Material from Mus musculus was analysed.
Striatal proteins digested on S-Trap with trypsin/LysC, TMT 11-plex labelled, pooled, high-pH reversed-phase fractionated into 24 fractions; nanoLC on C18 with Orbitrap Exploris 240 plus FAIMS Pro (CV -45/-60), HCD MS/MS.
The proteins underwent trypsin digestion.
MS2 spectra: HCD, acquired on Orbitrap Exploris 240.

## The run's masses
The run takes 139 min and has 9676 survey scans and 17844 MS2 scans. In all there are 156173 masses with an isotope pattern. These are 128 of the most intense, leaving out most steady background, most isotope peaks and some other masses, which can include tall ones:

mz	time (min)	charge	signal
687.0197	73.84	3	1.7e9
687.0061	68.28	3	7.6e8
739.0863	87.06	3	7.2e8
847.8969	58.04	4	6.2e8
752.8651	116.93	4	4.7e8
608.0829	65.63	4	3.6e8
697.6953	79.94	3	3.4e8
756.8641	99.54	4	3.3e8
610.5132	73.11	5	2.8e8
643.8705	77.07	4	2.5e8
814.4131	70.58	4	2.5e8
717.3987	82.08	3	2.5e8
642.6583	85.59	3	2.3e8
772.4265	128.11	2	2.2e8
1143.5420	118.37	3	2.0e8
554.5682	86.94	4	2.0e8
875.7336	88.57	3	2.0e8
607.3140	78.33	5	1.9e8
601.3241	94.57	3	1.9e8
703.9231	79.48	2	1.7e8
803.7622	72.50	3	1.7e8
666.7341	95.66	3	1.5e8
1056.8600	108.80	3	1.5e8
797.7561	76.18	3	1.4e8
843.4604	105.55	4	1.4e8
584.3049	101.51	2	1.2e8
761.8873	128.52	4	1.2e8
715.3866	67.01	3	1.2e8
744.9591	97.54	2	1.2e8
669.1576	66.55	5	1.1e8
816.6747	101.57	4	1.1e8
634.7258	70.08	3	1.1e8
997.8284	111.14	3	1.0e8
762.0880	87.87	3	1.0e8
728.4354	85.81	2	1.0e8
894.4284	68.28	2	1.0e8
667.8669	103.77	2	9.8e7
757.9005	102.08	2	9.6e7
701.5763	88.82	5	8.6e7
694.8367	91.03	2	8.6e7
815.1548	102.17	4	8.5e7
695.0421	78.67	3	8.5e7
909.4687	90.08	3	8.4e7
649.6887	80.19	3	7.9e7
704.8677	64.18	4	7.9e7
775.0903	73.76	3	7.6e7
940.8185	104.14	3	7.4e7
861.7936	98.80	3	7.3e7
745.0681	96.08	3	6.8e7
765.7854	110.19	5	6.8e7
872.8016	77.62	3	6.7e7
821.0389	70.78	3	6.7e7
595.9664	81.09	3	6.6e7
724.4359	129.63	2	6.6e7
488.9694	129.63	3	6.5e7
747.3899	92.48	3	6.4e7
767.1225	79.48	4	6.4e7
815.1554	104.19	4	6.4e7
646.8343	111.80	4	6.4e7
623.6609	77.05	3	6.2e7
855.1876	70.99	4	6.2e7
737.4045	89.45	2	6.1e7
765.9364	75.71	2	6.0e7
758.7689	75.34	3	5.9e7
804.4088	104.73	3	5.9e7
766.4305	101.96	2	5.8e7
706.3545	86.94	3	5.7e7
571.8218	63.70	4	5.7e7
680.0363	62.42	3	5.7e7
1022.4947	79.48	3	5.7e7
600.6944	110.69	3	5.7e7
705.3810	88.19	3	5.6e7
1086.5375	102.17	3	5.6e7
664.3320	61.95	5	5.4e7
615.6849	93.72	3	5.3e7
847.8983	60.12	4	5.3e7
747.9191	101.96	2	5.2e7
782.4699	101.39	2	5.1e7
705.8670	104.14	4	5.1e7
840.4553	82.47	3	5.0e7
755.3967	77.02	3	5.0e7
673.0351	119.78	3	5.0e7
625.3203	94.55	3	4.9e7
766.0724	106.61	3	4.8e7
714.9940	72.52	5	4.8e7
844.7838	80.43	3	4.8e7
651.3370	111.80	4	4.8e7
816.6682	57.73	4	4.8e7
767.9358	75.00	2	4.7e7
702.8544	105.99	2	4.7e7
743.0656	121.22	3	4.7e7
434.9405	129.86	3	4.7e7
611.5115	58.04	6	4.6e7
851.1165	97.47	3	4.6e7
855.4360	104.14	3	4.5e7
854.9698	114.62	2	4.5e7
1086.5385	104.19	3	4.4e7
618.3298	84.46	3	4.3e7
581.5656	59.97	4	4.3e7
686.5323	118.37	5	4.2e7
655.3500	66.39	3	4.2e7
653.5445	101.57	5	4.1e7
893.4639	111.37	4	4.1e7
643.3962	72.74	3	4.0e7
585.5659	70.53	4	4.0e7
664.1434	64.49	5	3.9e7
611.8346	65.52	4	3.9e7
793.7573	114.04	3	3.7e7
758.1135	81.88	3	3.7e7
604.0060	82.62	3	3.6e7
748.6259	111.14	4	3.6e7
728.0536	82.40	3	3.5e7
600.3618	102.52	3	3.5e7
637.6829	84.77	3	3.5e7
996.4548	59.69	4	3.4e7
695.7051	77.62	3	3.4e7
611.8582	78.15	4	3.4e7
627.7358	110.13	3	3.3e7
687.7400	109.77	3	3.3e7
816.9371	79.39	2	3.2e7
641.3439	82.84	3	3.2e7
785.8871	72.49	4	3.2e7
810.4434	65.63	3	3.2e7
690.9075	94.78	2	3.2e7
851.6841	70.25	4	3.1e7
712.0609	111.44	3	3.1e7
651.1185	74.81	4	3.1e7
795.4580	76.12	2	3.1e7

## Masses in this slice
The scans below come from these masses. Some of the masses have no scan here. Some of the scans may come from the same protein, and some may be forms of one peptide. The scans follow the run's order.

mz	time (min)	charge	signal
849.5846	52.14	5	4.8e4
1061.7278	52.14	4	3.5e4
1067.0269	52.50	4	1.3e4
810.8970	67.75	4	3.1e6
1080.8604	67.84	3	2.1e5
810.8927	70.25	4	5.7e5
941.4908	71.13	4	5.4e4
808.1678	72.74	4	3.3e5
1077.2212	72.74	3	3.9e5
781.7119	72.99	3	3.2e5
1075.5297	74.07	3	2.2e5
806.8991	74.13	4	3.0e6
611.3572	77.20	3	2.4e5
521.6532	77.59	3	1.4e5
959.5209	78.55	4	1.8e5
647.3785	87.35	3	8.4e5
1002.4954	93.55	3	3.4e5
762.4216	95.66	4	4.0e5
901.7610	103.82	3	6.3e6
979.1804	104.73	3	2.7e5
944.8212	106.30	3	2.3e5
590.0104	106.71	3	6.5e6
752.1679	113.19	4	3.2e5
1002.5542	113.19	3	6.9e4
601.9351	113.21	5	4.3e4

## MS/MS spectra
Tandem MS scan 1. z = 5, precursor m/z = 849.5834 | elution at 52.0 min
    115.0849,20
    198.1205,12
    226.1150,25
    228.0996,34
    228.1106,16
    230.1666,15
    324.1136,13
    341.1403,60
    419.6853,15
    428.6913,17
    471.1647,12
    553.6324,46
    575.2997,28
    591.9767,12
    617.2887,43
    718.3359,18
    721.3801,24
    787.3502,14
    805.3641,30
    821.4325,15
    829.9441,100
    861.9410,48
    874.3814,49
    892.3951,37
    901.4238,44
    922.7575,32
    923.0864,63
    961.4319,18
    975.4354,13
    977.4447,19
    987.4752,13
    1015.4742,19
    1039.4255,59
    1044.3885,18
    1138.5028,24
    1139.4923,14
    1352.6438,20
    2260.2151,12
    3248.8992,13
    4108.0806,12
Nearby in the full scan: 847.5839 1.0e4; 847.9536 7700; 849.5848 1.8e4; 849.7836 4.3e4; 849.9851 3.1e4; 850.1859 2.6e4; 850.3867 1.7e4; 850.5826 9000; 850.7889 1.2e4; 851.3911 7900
Interpreted peaks: 721.3801 is y4+, 861.9410 is y10++, 922.7575 is y19+++, 617.2887 is b3+ +(+229.16)-EEE, 718.3359 is b4+ +T, 805.3641 is b5+ +S, 892.3951 is b6+ +S, 1039.4255 is b7+ +M(+15.99), 1138.5028 is b8+ +V, 829.9441 is y10-CH4SO++, 787.3502 is b5-H2O+, 874.3814 is b6-H2O+, 975.4354 is b7-CH4SO+, 341.1403 is int(PQD), 471.1647 is int(PEDE), 230.1666 is tag ion, 923.0864 is y19+++ iso1
Ranked matches: {"(+229.16)-EEETSSM(+15.99)VPQDPEDELETDDPEM(+15.99)K(+229.16)RDSEEK(+229.16)": 0.90}

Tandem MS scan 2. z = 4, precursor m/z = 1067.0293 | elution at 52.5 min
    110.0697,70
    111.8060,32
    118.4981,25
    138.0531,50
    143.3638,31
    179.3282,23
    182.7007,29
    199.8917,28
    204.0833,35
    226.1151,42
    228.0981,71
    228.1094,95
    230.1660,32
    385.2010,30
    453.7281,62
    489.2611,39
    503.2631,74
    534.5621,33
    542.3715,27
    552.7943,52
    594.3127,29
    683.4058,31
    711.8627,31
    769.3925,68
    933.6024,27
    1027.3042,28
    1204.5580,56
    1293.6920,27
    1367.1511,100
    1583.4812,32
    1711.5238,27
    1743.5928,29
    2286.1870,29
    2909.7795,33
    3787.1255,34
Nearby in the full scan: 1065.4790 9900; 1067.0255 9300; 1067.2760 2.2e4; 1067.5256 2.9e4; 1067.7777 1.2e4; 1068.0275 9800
Interpreted peaks: 1204.5580 is y20++, 769.3925 is b5+, 385.2010 is b5++, 453.7281 is b6++ +H, 503.2631 is b7++ +V, 552.7943 is b8++ +V, 594.3127 is b9-H2O++, 110.0697 is immonium H, 230.1660 is tag ion
Ranked matches: {"(+229.16)-SDVTHHVVTSQLPQVPSGAGSRPVGEQEEEEYETK(+229.16)": 0.60, "none of these": 0.40}

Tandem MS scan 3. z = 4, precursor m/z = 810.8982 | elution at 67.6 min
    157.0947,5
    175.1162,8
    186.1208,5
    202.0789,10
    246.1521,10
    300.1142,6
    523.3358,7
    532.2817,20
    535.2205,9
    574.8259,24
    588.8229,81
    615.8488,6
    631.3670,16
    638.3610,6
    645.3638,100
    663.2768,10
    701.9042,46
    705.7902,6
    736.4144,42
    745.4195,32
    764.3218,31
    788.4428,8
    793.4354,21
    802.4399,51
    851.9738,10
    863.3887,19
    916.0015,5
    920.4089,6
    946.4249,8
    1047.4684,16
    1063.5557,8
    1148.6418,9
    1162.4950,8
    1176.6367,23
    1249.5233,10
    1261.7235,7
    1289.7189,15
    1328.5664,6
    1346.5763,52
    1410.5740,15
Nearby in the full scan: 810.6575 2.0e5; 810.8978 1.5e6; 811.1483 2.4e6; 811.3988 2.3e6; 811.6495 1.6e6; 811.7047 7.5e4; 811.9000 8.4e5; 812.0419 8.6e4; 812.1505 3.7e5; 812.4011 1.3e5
Interpreted peaks: 175.1162 is y1+ +R, 246.1521 is y2+ +A, 535.2205 is y4+ +C(+57.02)E, 663.2768 is y5+ +Q, 764.3218 is y6+ +T, 863.3887 is y7+ +V, 1410.5740 is y12+, 705.7902 is y12++, 1063.5557 is b7+, 532.2817 is b7++, 1176.6367 is b8+ +L, 588.8229 is b8++, 1289.7189 is b9+ +I, 645.3638 is b9++, 701.9042 is b10++ +L, 745.4195 is b11++ +S, 802.4399 is b12++ +N, 851.9738 is b13++ +V, 916.0015 is b14++ +Q, 946.4249 is y8-CH4SO+, 1047.4684 is y9-CH4SO+, 1162.4950 is y10-CH4SO+, 1249.5233 is y11-CH4SO+, 1346.5763 is y12-CH4SO+, 736.4144 is b11-H2O++, 793.4354 is b12-H2O++, 1148.6418 is a8+, 1261.7235 is a9+, 202.0789 is int(SN), 300.1142 is int(PSD)
Ranked matches: {"(+229.16)-YRIEQGSLILSNVQPSDTM(+15.99)VTQC(+57.02)EAR": 0.99}

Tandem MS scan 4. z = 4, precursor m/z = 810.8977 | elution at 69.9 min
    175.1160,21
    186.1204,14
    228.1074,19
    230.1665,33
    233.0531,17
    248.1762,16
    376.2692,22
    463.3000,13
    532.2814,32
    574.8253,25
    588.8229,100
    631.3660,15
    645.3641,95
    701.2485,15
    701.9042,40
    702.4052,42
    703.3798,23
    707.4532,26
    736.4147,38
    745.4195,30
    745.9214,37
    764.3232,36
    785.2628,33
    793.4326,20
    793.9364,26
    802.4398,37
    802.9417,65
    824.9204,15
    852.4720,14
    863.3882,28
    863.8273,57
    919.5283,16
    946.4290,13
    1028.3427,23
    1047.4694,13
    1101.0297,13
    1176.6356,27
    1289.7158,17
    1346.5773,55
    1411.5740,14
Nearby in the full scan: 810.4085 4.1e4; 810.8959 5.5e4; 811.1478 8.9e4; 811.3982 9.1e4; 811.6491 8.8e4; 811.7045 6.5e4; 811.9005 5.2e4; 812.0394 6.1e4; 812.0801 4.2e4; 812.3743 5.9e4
Same precursor as scan 3, but 2 min later. Recurring here: that scan's b9+, b9++, b10++, b11++, b12++, y1+, y6+ and y7+.
Interpreted peaks: 175.1160 is y1+ +R, 764.3232 is y6+, 863.3882 is y7+ +V, 532.2814 is b7++, 1176.6356 is b8+ +L, 588.8229 is b8++, 1289.7158 is b9+ +I, 645.3641 is b9++, 701.9042 is b10++ +L, 745.4195 is b11++ +S, 802.4398 is b12++ +N, 946.4290 is y8-CH4SO+, 1047.4694 is y9-CH4SO+, 1346.5773 is y12-CH4SO+, 736.4147 is b11-H2O++, 793.4326 is b12-H2O++, 230.1665 is tag ion, 702.4052 is b10++ iso1, 745.9214 is b11++ iso1, 793.9364 is b12-H2O++ iso1, 802.9417 is b12++ iso1
Ranked matches: {"(+229.16)-YRIEQGSLILSNVQPSDTM(+15.99)VTQC(+57.02)EAR": 0.90}

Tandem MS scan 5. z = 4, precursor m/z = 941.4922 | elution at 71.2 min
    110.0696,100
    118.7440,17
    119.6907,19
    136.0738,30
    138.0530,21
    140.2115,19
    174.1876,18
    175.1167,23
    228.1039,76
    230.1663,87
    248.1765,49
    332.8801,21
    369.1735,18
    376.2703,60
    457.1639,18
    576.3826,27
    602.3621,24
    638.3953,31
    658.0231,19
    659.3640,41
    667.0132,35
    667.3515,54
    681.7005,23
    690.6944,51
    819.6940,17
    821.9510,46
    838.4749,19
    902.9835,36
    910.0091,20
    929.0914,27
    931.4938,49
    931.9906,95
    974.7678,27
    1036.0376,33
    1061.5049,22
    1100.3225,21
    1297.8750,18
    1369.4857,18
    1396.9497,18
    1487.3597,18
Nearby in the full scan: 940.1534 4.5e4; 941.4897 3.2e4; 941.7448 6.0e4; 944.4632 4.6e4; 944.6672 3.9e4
Interpreted peaks: 376.2703 is y1+ +K(+229.16), 638.3953 is y3+ +YV, 838.4749 is y5+ +AE, 602.3621 is b4+, 659.3640 is b8++, 902.9835 is b12++, 931.4938 is b13++ +G, 667.0132 is b14+++ +H, 690.6944 is b15+++ +A, 110.0696 is immonium H, 136.0738 is immonium Y, 230.1663 is tag ion, 667.3515 is b14+++ iso1, 931.9906 is b13++ iso1
Ranked matches: {"(+229.16)-TLASQDDK(+229.16)PLNYGHALLPGEGAAM(+15.99)AEYVK(+229.16)": 0.90}

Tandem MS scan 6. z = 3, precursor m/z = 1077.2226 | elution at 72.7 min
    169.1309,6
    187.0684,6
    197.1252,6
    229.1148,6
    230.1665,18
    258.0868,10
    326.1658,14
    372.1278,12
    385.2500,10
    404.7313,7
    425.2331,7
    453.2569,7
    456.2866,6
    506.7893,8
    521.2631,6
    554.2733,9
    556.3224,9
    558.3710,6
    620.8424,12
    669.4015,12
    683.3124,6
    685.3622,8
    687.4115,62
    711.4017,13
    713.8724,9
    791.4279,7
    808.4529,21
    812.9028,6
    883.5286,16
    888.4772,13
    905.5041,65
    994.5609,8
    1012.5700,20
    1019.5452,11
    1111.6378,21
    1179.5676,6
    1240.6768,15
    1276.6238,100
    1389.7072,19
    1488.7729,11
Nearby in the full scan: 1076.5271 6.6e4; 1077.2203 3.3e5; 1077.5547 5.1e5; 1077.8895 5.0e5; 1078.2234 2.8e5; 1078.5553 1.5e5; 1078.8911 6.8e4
Interpreted peaks: 385.2500 is y3+ +PLR, 456.2866 is y4+ +A, 711.4017 is y7+ +PSA, 808.4529 is y8+ +P, 404.7313 is y8++, 905.5041 is y9+ +P, 453.2569 is y9++, 1019.5452 is y10+ +N, 1179.5676 is y11+ +C(+57.02), 1276.6238 is y12+ +P, 1389.7072 is y13+ +L, 1488.7729 is y14+ +V, 687.4115 is b4+, 883.5286 is b6+ +PV, 1012.5700 is b7+ +E, 506.7893 is b7++, 1111.6378 is b8+ +V, 556.3224 is b8++, 1240.6768 is b9+ +E, 620.8424 is b9++, 685.3622 is b10++ +E, 713.8724 is b11++ +G, 791.4279 is y8-NH3+, 888.4772 is y9-NH3+, 669.4015 is b4-H2O+, 994.5609 is b7-H2O+, 812.9028 is b13-H2O++, 169.1309 is int(PV-CO), 187.0684 is int(EG), 197.1252 is int(PV), 229.1148 is int(VE), 258.0868 is int(PC(+57.02)), 326.1658 is int(PVE), 372.1278 is int(PC(+57.02)N), 425.2331 is int(PVEV), 521.2631 is int(PPPSAA), 554.2733 is int(PVEVE), 558.3710 is int(TVK(+229.16)), 683.3124 is int(PVEVEE), 230.1665 is tag ion
Ranked matches: {"ETVK(+229.16)PVEVEEGESVVLPC(+57.02)NPPPSAAPLR": 0.99}

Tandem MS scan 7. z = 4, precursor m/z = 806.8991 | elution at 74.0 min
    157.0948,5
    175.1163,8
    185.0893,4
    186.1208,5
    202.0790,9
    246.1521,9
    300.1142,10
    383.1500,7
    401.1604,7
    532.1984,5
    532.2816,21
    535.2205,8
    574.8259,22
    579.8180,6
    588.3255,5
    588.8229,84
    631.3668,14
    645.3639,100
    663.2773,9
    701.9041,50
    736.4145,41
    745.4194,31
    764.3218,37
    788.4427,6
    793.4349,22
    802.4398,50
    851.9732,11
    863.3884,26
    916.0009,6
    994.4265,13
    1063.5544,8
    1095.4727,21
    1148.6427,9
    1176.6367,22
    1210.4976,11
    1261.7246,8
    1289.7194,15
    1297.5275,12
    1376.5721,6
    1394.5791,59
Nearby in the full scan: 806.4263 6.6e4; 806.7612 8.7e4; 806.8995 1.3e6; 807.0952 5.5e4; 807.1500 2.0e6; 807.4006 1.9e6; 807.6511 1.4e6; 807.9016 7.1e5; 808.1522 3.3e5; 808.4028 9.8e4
Compared with scan 4, the neutral mass is about 15.99 Da lighter. Shared peaks include that scan's b9+, b9++, b10++, b11++, b12++, y1+, y6+ and y7+.
Interpreted peaks: 175.1163 is y1+ +R, 246.1521 is y2+ +A, 535.2205 is y4+ +C(+57.02)E, 663.2773 is y5+ +Q, 764.3218 is y6+ +T, 863.3884 is y7+ +V, 994.4265 is y8+ +M, 1095.4727 is y9+ +T, 1210.4976 is y10+ +D, 1297.5275 is y11+ +S, 1394.5791 is y12+ +P, 1063.5544 is b7+, 532.2816 is b7++, 1176.6367 is b8+ +L, 588.8229 is b8++, 1289.7194 is b9+ +I, 645.3639 is b9++, 701.9041 is b10++ +L, 745.4194 is b11++ +S, 802.4398 is b12++ +N, 851.9732 is b13++ +V, 916.0009 is b14++ +Q, 1376.5721 is y12-H2O+, 579.8180 is b8-H2O++, 736.4145 is b11-H2O++, 793.4349 is b12-H2O++, 1148.6427 is a8+, 1261.7246 is a9+, 157.0948 is int(PS-CO), 185.0893 is int(PS), 202.0790 is int(SN), 300.1142 is int(PSD), 401.1604 is int(PSDT), 532.1984 is int(PSDTM)
Ranked matches: {"(+229.16)-YRIEQGSLILSNVQPSDTMVTQC(+57.02)EAR": 0.99}

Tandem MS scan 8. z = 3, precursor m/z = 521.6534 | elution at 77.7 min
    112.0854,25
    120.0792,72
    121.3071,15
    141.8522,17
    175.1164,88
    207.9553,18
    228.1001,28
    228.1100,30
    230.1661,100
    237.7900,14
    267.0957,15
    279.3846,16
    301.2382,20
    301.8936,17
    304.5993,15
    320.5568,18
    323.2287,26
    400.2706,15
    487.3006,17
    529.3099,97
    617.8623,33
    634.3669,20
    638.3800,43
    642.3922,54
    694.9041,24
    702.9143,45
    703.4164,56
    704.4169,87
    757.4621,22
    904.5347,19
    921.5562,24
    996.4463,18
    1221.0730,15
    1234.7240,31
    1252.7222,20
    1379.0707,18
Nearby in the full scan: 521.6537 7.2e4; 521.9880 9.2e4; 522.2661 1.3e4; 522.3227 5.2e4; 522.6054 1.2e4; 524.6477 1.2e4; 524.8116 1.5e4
Interpreted peaks: 175.1164 is y1+ +R, 323.2287 is y3++ +K(+229.16)L, 921.5562 is y5+ +FE, 1234.7240 is y8+ +AEL, 617.8623 is y8++, 400.2706 is b2+ +(+229.16)-VA, 529.3099 is b3+ +E, 642.3922 is b4+ +L, 638.3800 is b7++ +FEK(+229.16), 757.4621 is y4-NH3+, 904.5347 is y5-NH3+, 301.2382 is a1+, 487.3006 is int(EK(+229.16)), 634.3669 is int(FEK(+229.16)), 112.0854 is immonium R-NH3, 120.0792 is immonium F, 230.1661 is tag ion
Ranked matches: {"(+229.16)-VAELFEK(+229.16)LR": 0.99}

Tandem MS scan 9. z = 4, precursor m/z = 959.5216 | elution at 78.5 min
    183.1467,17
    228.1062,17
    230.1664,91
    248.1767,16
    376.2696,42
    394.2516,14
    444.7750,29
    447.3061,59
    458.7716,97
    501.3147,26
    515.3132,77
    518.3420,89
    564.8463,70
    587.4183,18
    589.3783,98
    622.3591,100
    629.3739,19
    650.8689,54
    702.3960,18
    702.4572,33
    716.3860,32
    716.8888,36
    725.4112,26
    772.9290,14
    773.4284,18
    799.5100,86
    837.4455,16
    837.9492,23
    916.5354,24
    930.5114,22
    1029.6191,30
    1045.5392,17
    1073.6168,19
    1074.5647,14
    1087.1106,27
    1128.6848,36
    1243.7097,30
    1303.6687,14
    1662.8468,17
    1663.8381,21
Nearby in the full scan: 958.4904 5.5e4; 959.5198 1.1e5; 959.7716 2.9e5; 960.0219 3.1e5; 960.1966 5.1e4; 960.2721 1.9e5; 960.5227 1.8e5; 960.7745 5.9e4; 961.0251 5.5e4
Interpreted peaks: 376.2696 is y1+ +K(+229.16), 447.3061 is y2+ +A, 518.3420 is y3+ +A, 589.3783 is y4+ +A, 702.4572 is y5+ +L, 799.5100 is y6+ +P, 1074.5647 is y8+ +DC(+57.02), 1303.6687 is y10+ +TQ, 1662.8468 is y13+ +PVY, 587.4183 is b1+ +(+229.16)-K(+229.16), 394.2516 is b3++ +AE, 916.5354 is b4+ +E, 458.7716 is b4++, 1029.6191 is b5+ +I, 515.3132 is b5++, 1128.6848 is b6+ +V, 564.8463 is b6++, 1243.7097 is b7+ +N(+0.98), 622.3591 is b7++, 650.8689 is b8++ +G, 716.3860 is b9++ +M, 772.9290 is b10++ +I, 837.4455 is b11++ +E, 1087.1106 is b14++ +AAK(+229.16), 501.3147 is y3-NH3+, 629.3739 is int(EAAK(+229.16)), 230.1664 is tag ion, 716.8888 is b9++ iso1, 773.4284 is b10++ iso1, 837.9492 is b11++ iso1, 1663.8381 is y13+ iso1
Ranked matches: {"(+229.16)-K(+229.16)AEEIVN(+0.98)GMIEAAK(+229.16)PVYTQDC(+57.02)PLAAAK(+229.16)": 0.99}

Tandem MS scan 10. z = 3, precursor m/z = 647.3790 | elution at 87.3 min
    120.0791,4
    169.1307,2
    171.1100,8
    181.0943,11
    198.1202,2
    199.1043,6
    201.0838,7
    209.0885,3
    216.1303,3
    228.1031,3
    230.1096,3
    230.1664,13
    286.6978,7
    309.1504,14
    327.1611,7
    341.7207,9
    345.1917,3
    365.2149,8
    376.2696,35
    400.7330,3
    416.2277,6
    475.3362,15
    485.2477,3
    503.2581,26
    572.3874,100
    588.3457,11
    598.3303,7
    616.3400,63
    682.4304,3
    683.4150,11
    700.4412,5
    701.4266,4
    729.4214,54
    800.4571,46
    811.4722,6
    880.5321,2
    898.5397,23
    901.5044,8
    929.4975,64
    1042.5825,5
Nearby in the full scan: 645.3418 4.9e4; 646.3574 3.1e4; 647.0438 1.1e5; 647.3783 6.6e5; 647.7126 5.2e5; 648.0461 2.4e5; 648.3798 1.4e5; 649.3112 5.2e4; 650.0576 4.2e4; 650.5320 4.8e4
Interpreted peaks: 376.2696 is y1+ +K(+229.16), 475.3362 is y2+ +V, 572.3874 is y3+ +P, 286.6978 is y3++, 700.4412 is y4+ +Q, 898.5397 is y6+ +PT, 345.1917 is b1+ +(+229.16)-D, 416.2277 is b2+ +A, 503.2581 is b3+ +S, 616.3400 is b4+ +I, 729.4214 is b5+ +L, 800.4571 is b6+ +A, 929.4975 is b7+ +E, 1042.5825 is b8+ +I, 682.4304 is y4-H2O+, 683.4150 is y4-NH3+, 880.5321 is y6-H2O+, 485.2477 is b3-H2O+, 598.3303 is b4-H2O+, 588.3457 is a4+, 701.4266 is a5+, 901.5044 is a7+, 171.1100 is int(PT-CO), 181.0943 is int(PT-H2O), 199.1043 is int(PT), 201.0838 is int(AE), 230.1096 is int(TQ), 309.1504 is int(PTQ-H2O), 327.1611 is int(PTQ), 230.1664 is tag ion
Ranked matches: {"(+229.16)-DASILAEIPTQPVK(+229.16)": 0.99}

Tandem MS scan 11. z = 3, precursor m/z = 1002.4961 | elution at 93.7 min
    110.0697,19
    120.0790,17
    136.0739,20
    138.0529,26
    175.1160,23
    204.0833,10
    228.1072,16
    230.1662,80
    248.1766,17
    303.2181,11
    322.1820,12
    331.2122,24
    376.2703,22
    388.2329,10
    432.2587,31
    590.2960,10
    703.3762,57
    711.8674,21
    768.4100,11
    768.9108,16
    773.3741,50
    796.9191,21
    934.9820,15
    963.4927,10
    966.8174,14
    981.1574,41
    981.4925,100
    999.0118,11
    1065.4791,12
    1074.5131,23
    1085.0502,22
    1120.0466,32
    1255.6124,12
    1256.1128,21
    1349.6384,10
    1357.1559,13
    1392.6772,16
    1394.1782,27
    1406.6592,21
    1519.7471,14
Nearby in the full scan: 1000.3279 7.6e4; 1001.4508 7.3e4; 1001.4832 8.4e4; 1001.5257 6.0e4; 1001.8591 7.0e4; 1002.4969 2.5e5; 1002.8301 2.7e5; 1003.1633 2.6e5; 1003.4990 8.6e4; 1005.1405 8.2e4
Interpreted peaks: 175.1160 is y1+ +R, 322.1820 is y2+ +F, 331.2122 is b1+ +(+229.16)-T, 432.2587 is b2+ +T, 773.3741 is b5+ +PED, 1065.4791 is b7+ +YE, 711.8674 is b8++ +K(+229.16), 768.4100 is b9++ +L, 796.9191 is b10++ +G, 1120.0466 is b16++, 590.2960 is y5-CH4SO+, 703.3762 is y6-CH4SO+, 1074.5131 is y10-CH4SO+, 1349.6384 is y12-CH4SO+, 1406.6592 is y13-CH4SO+, 1519.7471 is y14-CH4SO+, 303.2181 is a1+, 981.1574 is precursor-CH4SO+++, 120.0790 is immonium F, 136.0739 is immonium Y, 230.1662 is tag ion, 768.9108 is b9++ iso1, 981.4925 is precursor-CH4SO+++ iso1
Ranked matches: {"(+229.16)-TTPEDYEK(+229.16)LGFQGAQDLANM(+15.99)FR": 0.90}

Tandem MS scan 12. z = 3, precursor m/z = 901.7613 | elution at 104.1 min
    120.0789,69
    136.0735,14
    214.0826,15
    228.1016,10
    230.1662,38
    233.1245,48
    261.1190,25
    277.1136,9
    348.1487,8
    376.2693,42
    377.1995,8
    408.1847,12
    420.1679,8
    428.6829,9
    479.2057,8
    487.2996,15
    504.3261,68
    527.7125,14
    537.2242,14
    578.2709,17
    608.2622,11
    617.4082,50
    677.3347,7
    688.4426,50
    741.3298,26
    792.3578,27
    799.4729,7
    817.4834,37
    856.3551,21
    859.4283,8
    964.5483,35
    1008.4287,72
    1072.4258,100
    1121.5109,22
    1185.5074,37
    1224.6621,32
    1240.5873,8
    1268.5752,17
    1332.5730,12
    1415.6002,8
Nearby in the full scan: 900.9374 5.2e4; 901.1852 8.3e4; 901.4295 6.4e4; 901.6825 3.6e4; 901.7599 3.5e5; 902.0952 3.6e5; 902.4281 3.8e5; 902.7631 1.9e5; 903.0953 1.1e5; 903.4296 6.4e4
Interpreted peaks: 376.2693 is y1+ +K(+229.16), 504.3261 is y2+ +Q, 617.4082 is y3+ +I, 688.4426 is y4+ +A, 817.4834 is y5+ +E, 964.5483 is y6+ +F, 1224.6621 is y8+ +PY, 377.1995 is b1+ +(+229.16)-M(+15.99), 578.2709 is b3+ +SN, 741.3298 is b4+ +Y, 856.3551 is b5+ +D, 1072.4258 is b7+ +TD, 1185.5074 is b8+ +L, 1332.5730 is b9+ +F, 487.2996 is y2-NH3+, 799.4729 is y5-H2O+, 677.3347 is b4-CH4SO+, 792.3578 is b5-CH4SO+, 1008.4287 is b7-CH4SO+, 1121.5109 is b8-CH4SO+, 1268.5752 is b9-CH4SO+, 1415.6002 is b10-CH4SO+, 233.1245 is int(PY-CO), 261.1190 is int(PY), 277.1136 is int(FE), 348.1487 is int(FEA), 408.1847 is int(LFM(+15.99)), 537.2242 is int(PYFE), 608.2622 is int(PYFEA), 120.0789 is immonium F, 136.0735 is immonium Y, 230.1662 is tag ion
Ranked matches: {"(+229.16)-M(+15.99)SNYDTDLFM(+15.99)PYFEAIQK(+229.16)": 0.99}

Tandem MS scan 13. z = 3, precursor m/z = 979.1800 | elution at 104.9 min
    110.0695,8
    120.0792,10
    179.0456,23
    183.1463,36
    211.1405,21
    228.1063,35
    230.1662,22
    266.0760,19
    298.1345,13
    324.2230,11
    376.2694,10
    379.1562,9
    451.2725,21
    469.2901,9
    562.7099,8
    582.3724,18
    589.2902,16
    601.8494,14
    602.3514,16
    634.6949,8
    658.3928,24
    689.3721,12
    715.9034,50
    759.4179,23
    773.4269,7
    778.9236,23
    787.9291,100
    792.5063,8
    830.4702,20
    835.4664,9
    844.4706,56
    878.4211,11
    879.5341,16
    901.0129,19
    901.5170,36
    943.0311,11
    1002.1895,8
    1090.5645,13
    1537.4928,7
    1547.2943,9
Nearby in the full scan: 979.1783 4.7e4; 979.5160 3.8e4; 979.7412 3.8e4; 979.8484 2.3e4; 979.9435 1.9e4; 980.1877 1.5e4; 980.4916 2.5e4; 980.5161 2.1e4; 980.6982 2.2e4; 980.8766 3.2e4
Interpreted peaks: 179.0456 is y1+ +C(+57.02), 266.0760 is y2+ +S, 379.1562 is y3+ +L, 589.2902 is y5+ +PL, 451.2725 is b4++, 601.8494 is b7++ +SLT, 658.3928 is b8++ +L, 715.9034 is b9++ +D, 759.4179 is b10++ +S, 787.9291 is b11++ +G, 844.4706 is b12++ +L, 901.0129 is b13++ +L, 778.9236 is b11-H2O++, 835.4664 is b12-H2O++, 943.0311 is b14-NH3++, 183.1463 is int(PL-CO), 211.1405 is int(PL), 324.2230 is int(PLL), 230.1662 is tag ion, 602.3514 is b7++ iso1, 901.5170 is b13++ iso1
Ranked matches: {"(+229.16)-QK(+229.16)ADSLTLDSGLLTTSADAPLLSC(+57.02)": 0.90}

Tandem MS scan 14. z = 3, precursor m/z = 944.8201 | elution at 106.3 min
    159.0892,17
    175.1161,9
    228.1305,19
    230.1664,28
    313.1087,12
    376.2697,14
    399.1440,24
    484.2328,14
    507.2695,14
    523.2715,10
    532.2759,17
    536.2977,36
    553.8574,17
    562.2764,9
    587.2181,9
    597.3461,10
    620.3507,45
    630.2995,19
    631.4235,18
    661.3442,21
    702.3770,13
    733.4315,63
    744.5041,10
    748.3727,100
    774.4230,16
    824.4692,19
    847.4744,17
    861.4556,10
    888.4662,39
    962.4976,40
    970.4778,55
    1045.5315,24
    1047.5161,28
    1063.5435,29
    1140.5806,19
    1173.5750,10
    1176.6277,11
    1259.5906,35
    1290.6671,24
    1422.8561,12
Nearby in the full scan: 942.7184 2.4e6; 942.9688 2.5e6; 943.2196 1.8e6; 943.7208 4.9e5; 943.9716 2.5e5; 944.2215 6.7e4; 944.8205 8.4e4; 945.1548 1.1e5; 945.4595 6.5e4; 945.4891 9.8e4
Interpreted peaks: 376.2697 is y1+ +K(+229.16), 536.2977 is y2+ +C(+57.02), 748.3727 is y4+ +PD, 861.4556 is y5+ +I, 1047.5161 is y7+ +GE, 1259.5906 is y9+ +PN(+0.98), 630.2995 is y9++, 507.2695 is b2+ +(+229.16)-YN, 620.3507 is b3+ +L, 733.4315 is b4+ +I, 847.4744 is b5+ +N, 962.4976 is b6+ +D, 1063.5435 is b7+ +T, 1176.6277 is b8+ +L, 1290.6671 is b9+ +N, 1045.5315 is b7-H2O+, 228.1305 is int(NL), 399.1440 is int(PN(+0.98)GE), 230.1664 is tag ion
Ranked matches: {"(+229.16)-YNLINDTLNIAVPN(+0.98)GEIPDC(+57.02)K(+229.16)": 0.98}

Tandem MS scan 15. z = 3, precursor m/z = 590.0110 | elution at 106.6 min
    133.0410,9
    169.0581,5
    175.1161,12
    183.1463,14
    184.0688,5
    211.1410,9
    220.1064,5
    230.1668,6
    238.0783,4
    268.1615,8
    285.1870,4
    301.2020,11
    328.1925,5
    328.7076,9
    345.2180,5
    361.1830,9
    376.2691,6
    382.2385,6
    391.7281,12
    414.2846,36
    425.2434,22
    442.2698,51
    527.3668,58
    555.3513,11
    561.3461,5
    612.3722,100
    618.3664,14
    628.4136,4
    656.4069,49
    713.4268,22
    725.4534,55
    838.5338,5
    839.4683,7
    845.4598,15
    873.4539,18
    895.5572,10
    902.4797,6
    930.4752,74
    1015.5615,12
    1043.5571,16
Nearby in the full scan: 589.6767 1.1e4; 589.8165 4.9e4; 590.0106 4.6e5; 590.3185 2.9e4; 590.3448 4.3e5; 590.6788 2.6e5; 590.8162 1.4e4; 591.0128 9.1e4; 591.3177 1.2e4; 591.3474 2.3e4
Interpreted peaks: 175.1161 is y1+ +R, 345.2180 is y3+ +LG, 442.2698 is y4+ +P, 555.3513 is y5+ +L, 612.3722 is y6+ +G, 725.4534 is y7+ +L, 838.5338 is y8+ +L, 895.5572 is y9+ +G, 301.2020 is b1+ +(+229.16)-A, 414.2846 is b2+ +L, 527.3668 is b3+ +L, 656.4069 is b4+ +E, 713.4268 is b5+ +G, 873.4539 is b6+ +C(+57.02), 930.4752 is b7+ +G, 1043.5571 is b8+ +L, 328.1925 is y3-NH3+, 425.2434 is y4-NH3+, 628.4136 is a4+, 845.4598 is a6+, 902.4797 is a7+, 1015.5615 is a8+, 183.1463 is int(LP-CO), 211.1410 is int(LP), 268.1615 is int(GLP), 133.0410 is immonium C(cam), 230.1668 is tag ion
Ranked matches: {"(+229.16)-ALLEGC(+57.02)GLLGLPLGR": 0.99}

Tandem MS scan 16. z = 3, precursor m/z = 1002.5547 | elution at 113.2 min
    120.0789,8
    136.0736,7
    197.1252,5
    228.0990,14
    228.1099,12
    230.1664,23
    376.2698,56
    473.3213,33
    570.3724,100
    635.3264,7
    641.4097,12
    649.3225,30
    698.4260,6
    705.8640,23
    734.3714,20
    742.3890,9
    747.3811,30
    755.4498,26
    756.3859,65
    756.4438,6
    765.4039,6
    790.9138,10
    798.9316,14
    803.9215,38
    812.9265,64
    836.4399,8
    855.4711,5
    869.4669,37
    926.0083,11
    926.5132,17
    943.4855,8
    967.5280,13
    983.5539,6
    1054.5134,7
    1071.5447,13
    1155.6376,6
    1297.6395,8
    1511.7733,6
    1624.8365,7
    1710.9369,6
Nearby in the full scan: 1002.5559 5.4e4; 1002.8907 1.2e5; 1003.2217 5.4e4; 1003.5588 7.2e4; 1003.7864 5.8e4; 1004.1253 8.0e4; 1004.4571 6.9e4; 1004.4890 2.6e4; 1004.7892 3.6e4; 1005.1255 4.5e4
Interpreted peaks: 376.2698 is y1+ +K(+229.16), 473.3213 is y2+ +P, 570.3724 is y3+ +P, 641.4097 is y4+ +A, 698.4260 is y5+ +G, 755.4498 is y6+ +G, 983.5539 is y8+ +LD, 1155.6376 is y10+ +TA, 943.4855 is b6+, 1071.5447 is b7+ +Q, 1297.6395 is b9+ +PE, 649.3225 is b9++, 705.8640 is b10++ +L, 1511.7733 is b11+ +T, 756.3859 is b11++, 1624.8365 is b12+ +L, 812.9265 is b12++, 869.4669 is b13++ +I, 926.0083 is b14++ +L, 1054.5134 is b7-NH3+, 747.3811 is b11-H2O++, 803.9215 is b12-H2O++, 967.5280 is b15-H2O++, 230.1664 is tag ion, 926.5132 is b14++ iso1
Ranked matches: {"(+229.16)-ALDREEQPELTLILTALDGGAPPK(+229.16)": 0.99}

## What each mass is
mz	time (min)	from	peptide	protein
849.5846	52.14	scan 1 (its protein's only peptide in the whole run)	(+229.16)-EEETSSM(+15.99)VPQDPEDELETDDPEM(+15.99)K(+229.16)RDSEEK(+229.16)	Camk4 (rests on one peptide)
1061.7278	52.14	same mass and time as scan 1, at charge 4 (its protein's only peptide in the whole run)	(+229.16)-EEETSSM(+15.99)VPQDPEDELETDDPEM(+15.99)K(+229.16)RDSEEK(+229.16)	Camk4 (rests on one peptide)
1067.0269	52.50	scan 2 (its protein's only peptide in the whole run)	(+229.16)-SDVTHHVVTSQLPQVPSGAGSRPVGEQEEEEYETK(+229.16) (uncertain)	Hectd1, if the peptide is right (rests on one peptide)
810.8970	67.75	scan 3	(+229.16)-YRIEQGSLILSNVQPSDTM(+15.99)VTQC(+57.02)EAR	L1cam
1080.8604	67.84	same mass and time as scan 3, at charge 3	(+229.16)-YRIEQGSLILSNVQPSDTM(+15.99)VTQC(+57.02)EAR	L1cam
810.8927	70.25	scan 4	(+229.16)-YRIEQGSLILSNVQPSDTM(+15.99)VTQC(+57.02)EAR	L1cam
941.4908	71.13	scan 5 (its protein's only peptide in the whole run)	(+229.16)-TLASQDDK(+229.16)PLNYGHALLPGEGAAM(+15.99)AEYVK(+229.16)	Nkap (rests on one peptide)
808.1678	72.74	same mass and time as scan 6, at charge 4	ETVK(+229.16)PVEVEEGESVVLPC(+57.02)NPPPSAAPLR	L1cam
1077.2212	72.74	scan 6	ETVK(+229.16)PVEVEEGESVVLPC(+57.02)NPPPSAAPLR	L1cam
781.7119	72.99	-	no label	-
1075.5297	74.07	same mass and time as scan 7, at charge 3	(+229.16)-YRIEQGSLILSNVQPSDTMVTQC(+57.02)EAR	L1cam
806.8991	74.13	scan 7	(+229.16)-YRIEQGSLILSNVQPSDTMVTQC(+57.02)EAR	L1cam
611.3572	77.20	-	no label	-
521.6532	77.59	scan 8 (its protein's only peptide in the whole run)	(+229.16)-VAELFEK(+229.16)LR	Snx5 (rests on one peptide)
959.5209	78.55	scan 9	(+229.16)-K(+229.16)AEEIVN(+0.98)GMIEAAK(+229.16)PVYTQDC(+57.02)PLAAAK(+229.16)	Aars1
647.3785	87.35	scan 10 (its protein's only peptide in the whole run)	(+229.16)-DASILAEIPTQPVK(+229.16)	Neto1 (rests on one peptide)
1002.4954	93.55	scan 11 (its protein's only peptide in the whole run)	(+229.16)-TTPEDYEK(+229.16)LGFQGAQDLANM(+15.99)FR	Nmral1 (rests on one peptide)
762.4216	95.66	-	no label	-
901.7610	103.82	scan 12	(+229.16)-M(+15.99)SNYDTDLFM(+15.99)PYFEAIQK(+229.16)	Aars1
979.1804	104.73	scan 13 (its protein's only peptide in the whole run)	(+229.16)-QK(+229.16)ADSLTLDSGLLTTSADAPLLSC(+57.02)	Bacc1 (or a close relative) (rests on one peptide)
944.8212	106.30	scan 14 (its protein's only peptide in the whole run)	(+229.16)-YNLINDTLNIAVPN(+0.98)GEIPDC(+57.02)K(+229.16)	Ttll1 (rests on one peptide)
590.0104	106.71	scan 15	(+229.16)-ALLEGC(+57.02)GLLGLPLGR	Iqsec3
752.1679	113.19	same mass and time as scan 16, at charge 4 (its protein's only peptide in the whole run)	(+229.16)-ALDREEQPELTLILTALDGGAPPK(+229.16)	Pcdhb8 (or a close relative) (rests on one peptide)
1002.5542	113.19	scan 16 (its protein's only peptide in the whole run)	(+229.16)-ALDREEQPELTLILTALDGGAPPK(+229.16)	Pcdhb8 (or a close relative) (rests on one peptide)
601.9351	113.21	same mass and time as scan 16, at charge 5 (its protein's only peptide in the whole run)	(+229.16)-ALDREEQPELTLILTALDGGAPPK(+229.16)	Pcdhb8 (or a close relative) (rests on one peptide)

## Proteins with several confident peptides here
- Scans 3, 4, 6 and 7: 2 peptides of Neural cell adhesion molecule L1 (L1cam, Q6PGJ3). These scans cover residues 140-167 and 381-406 of its 1259 residues.
- Scans 9 and 12: 2 peptides of Alanine--tRNA ligase, cytoplasmic (Aars1, Q8BGQ7). These scans cover residues 255-272 and 651-677 of its 968 residues.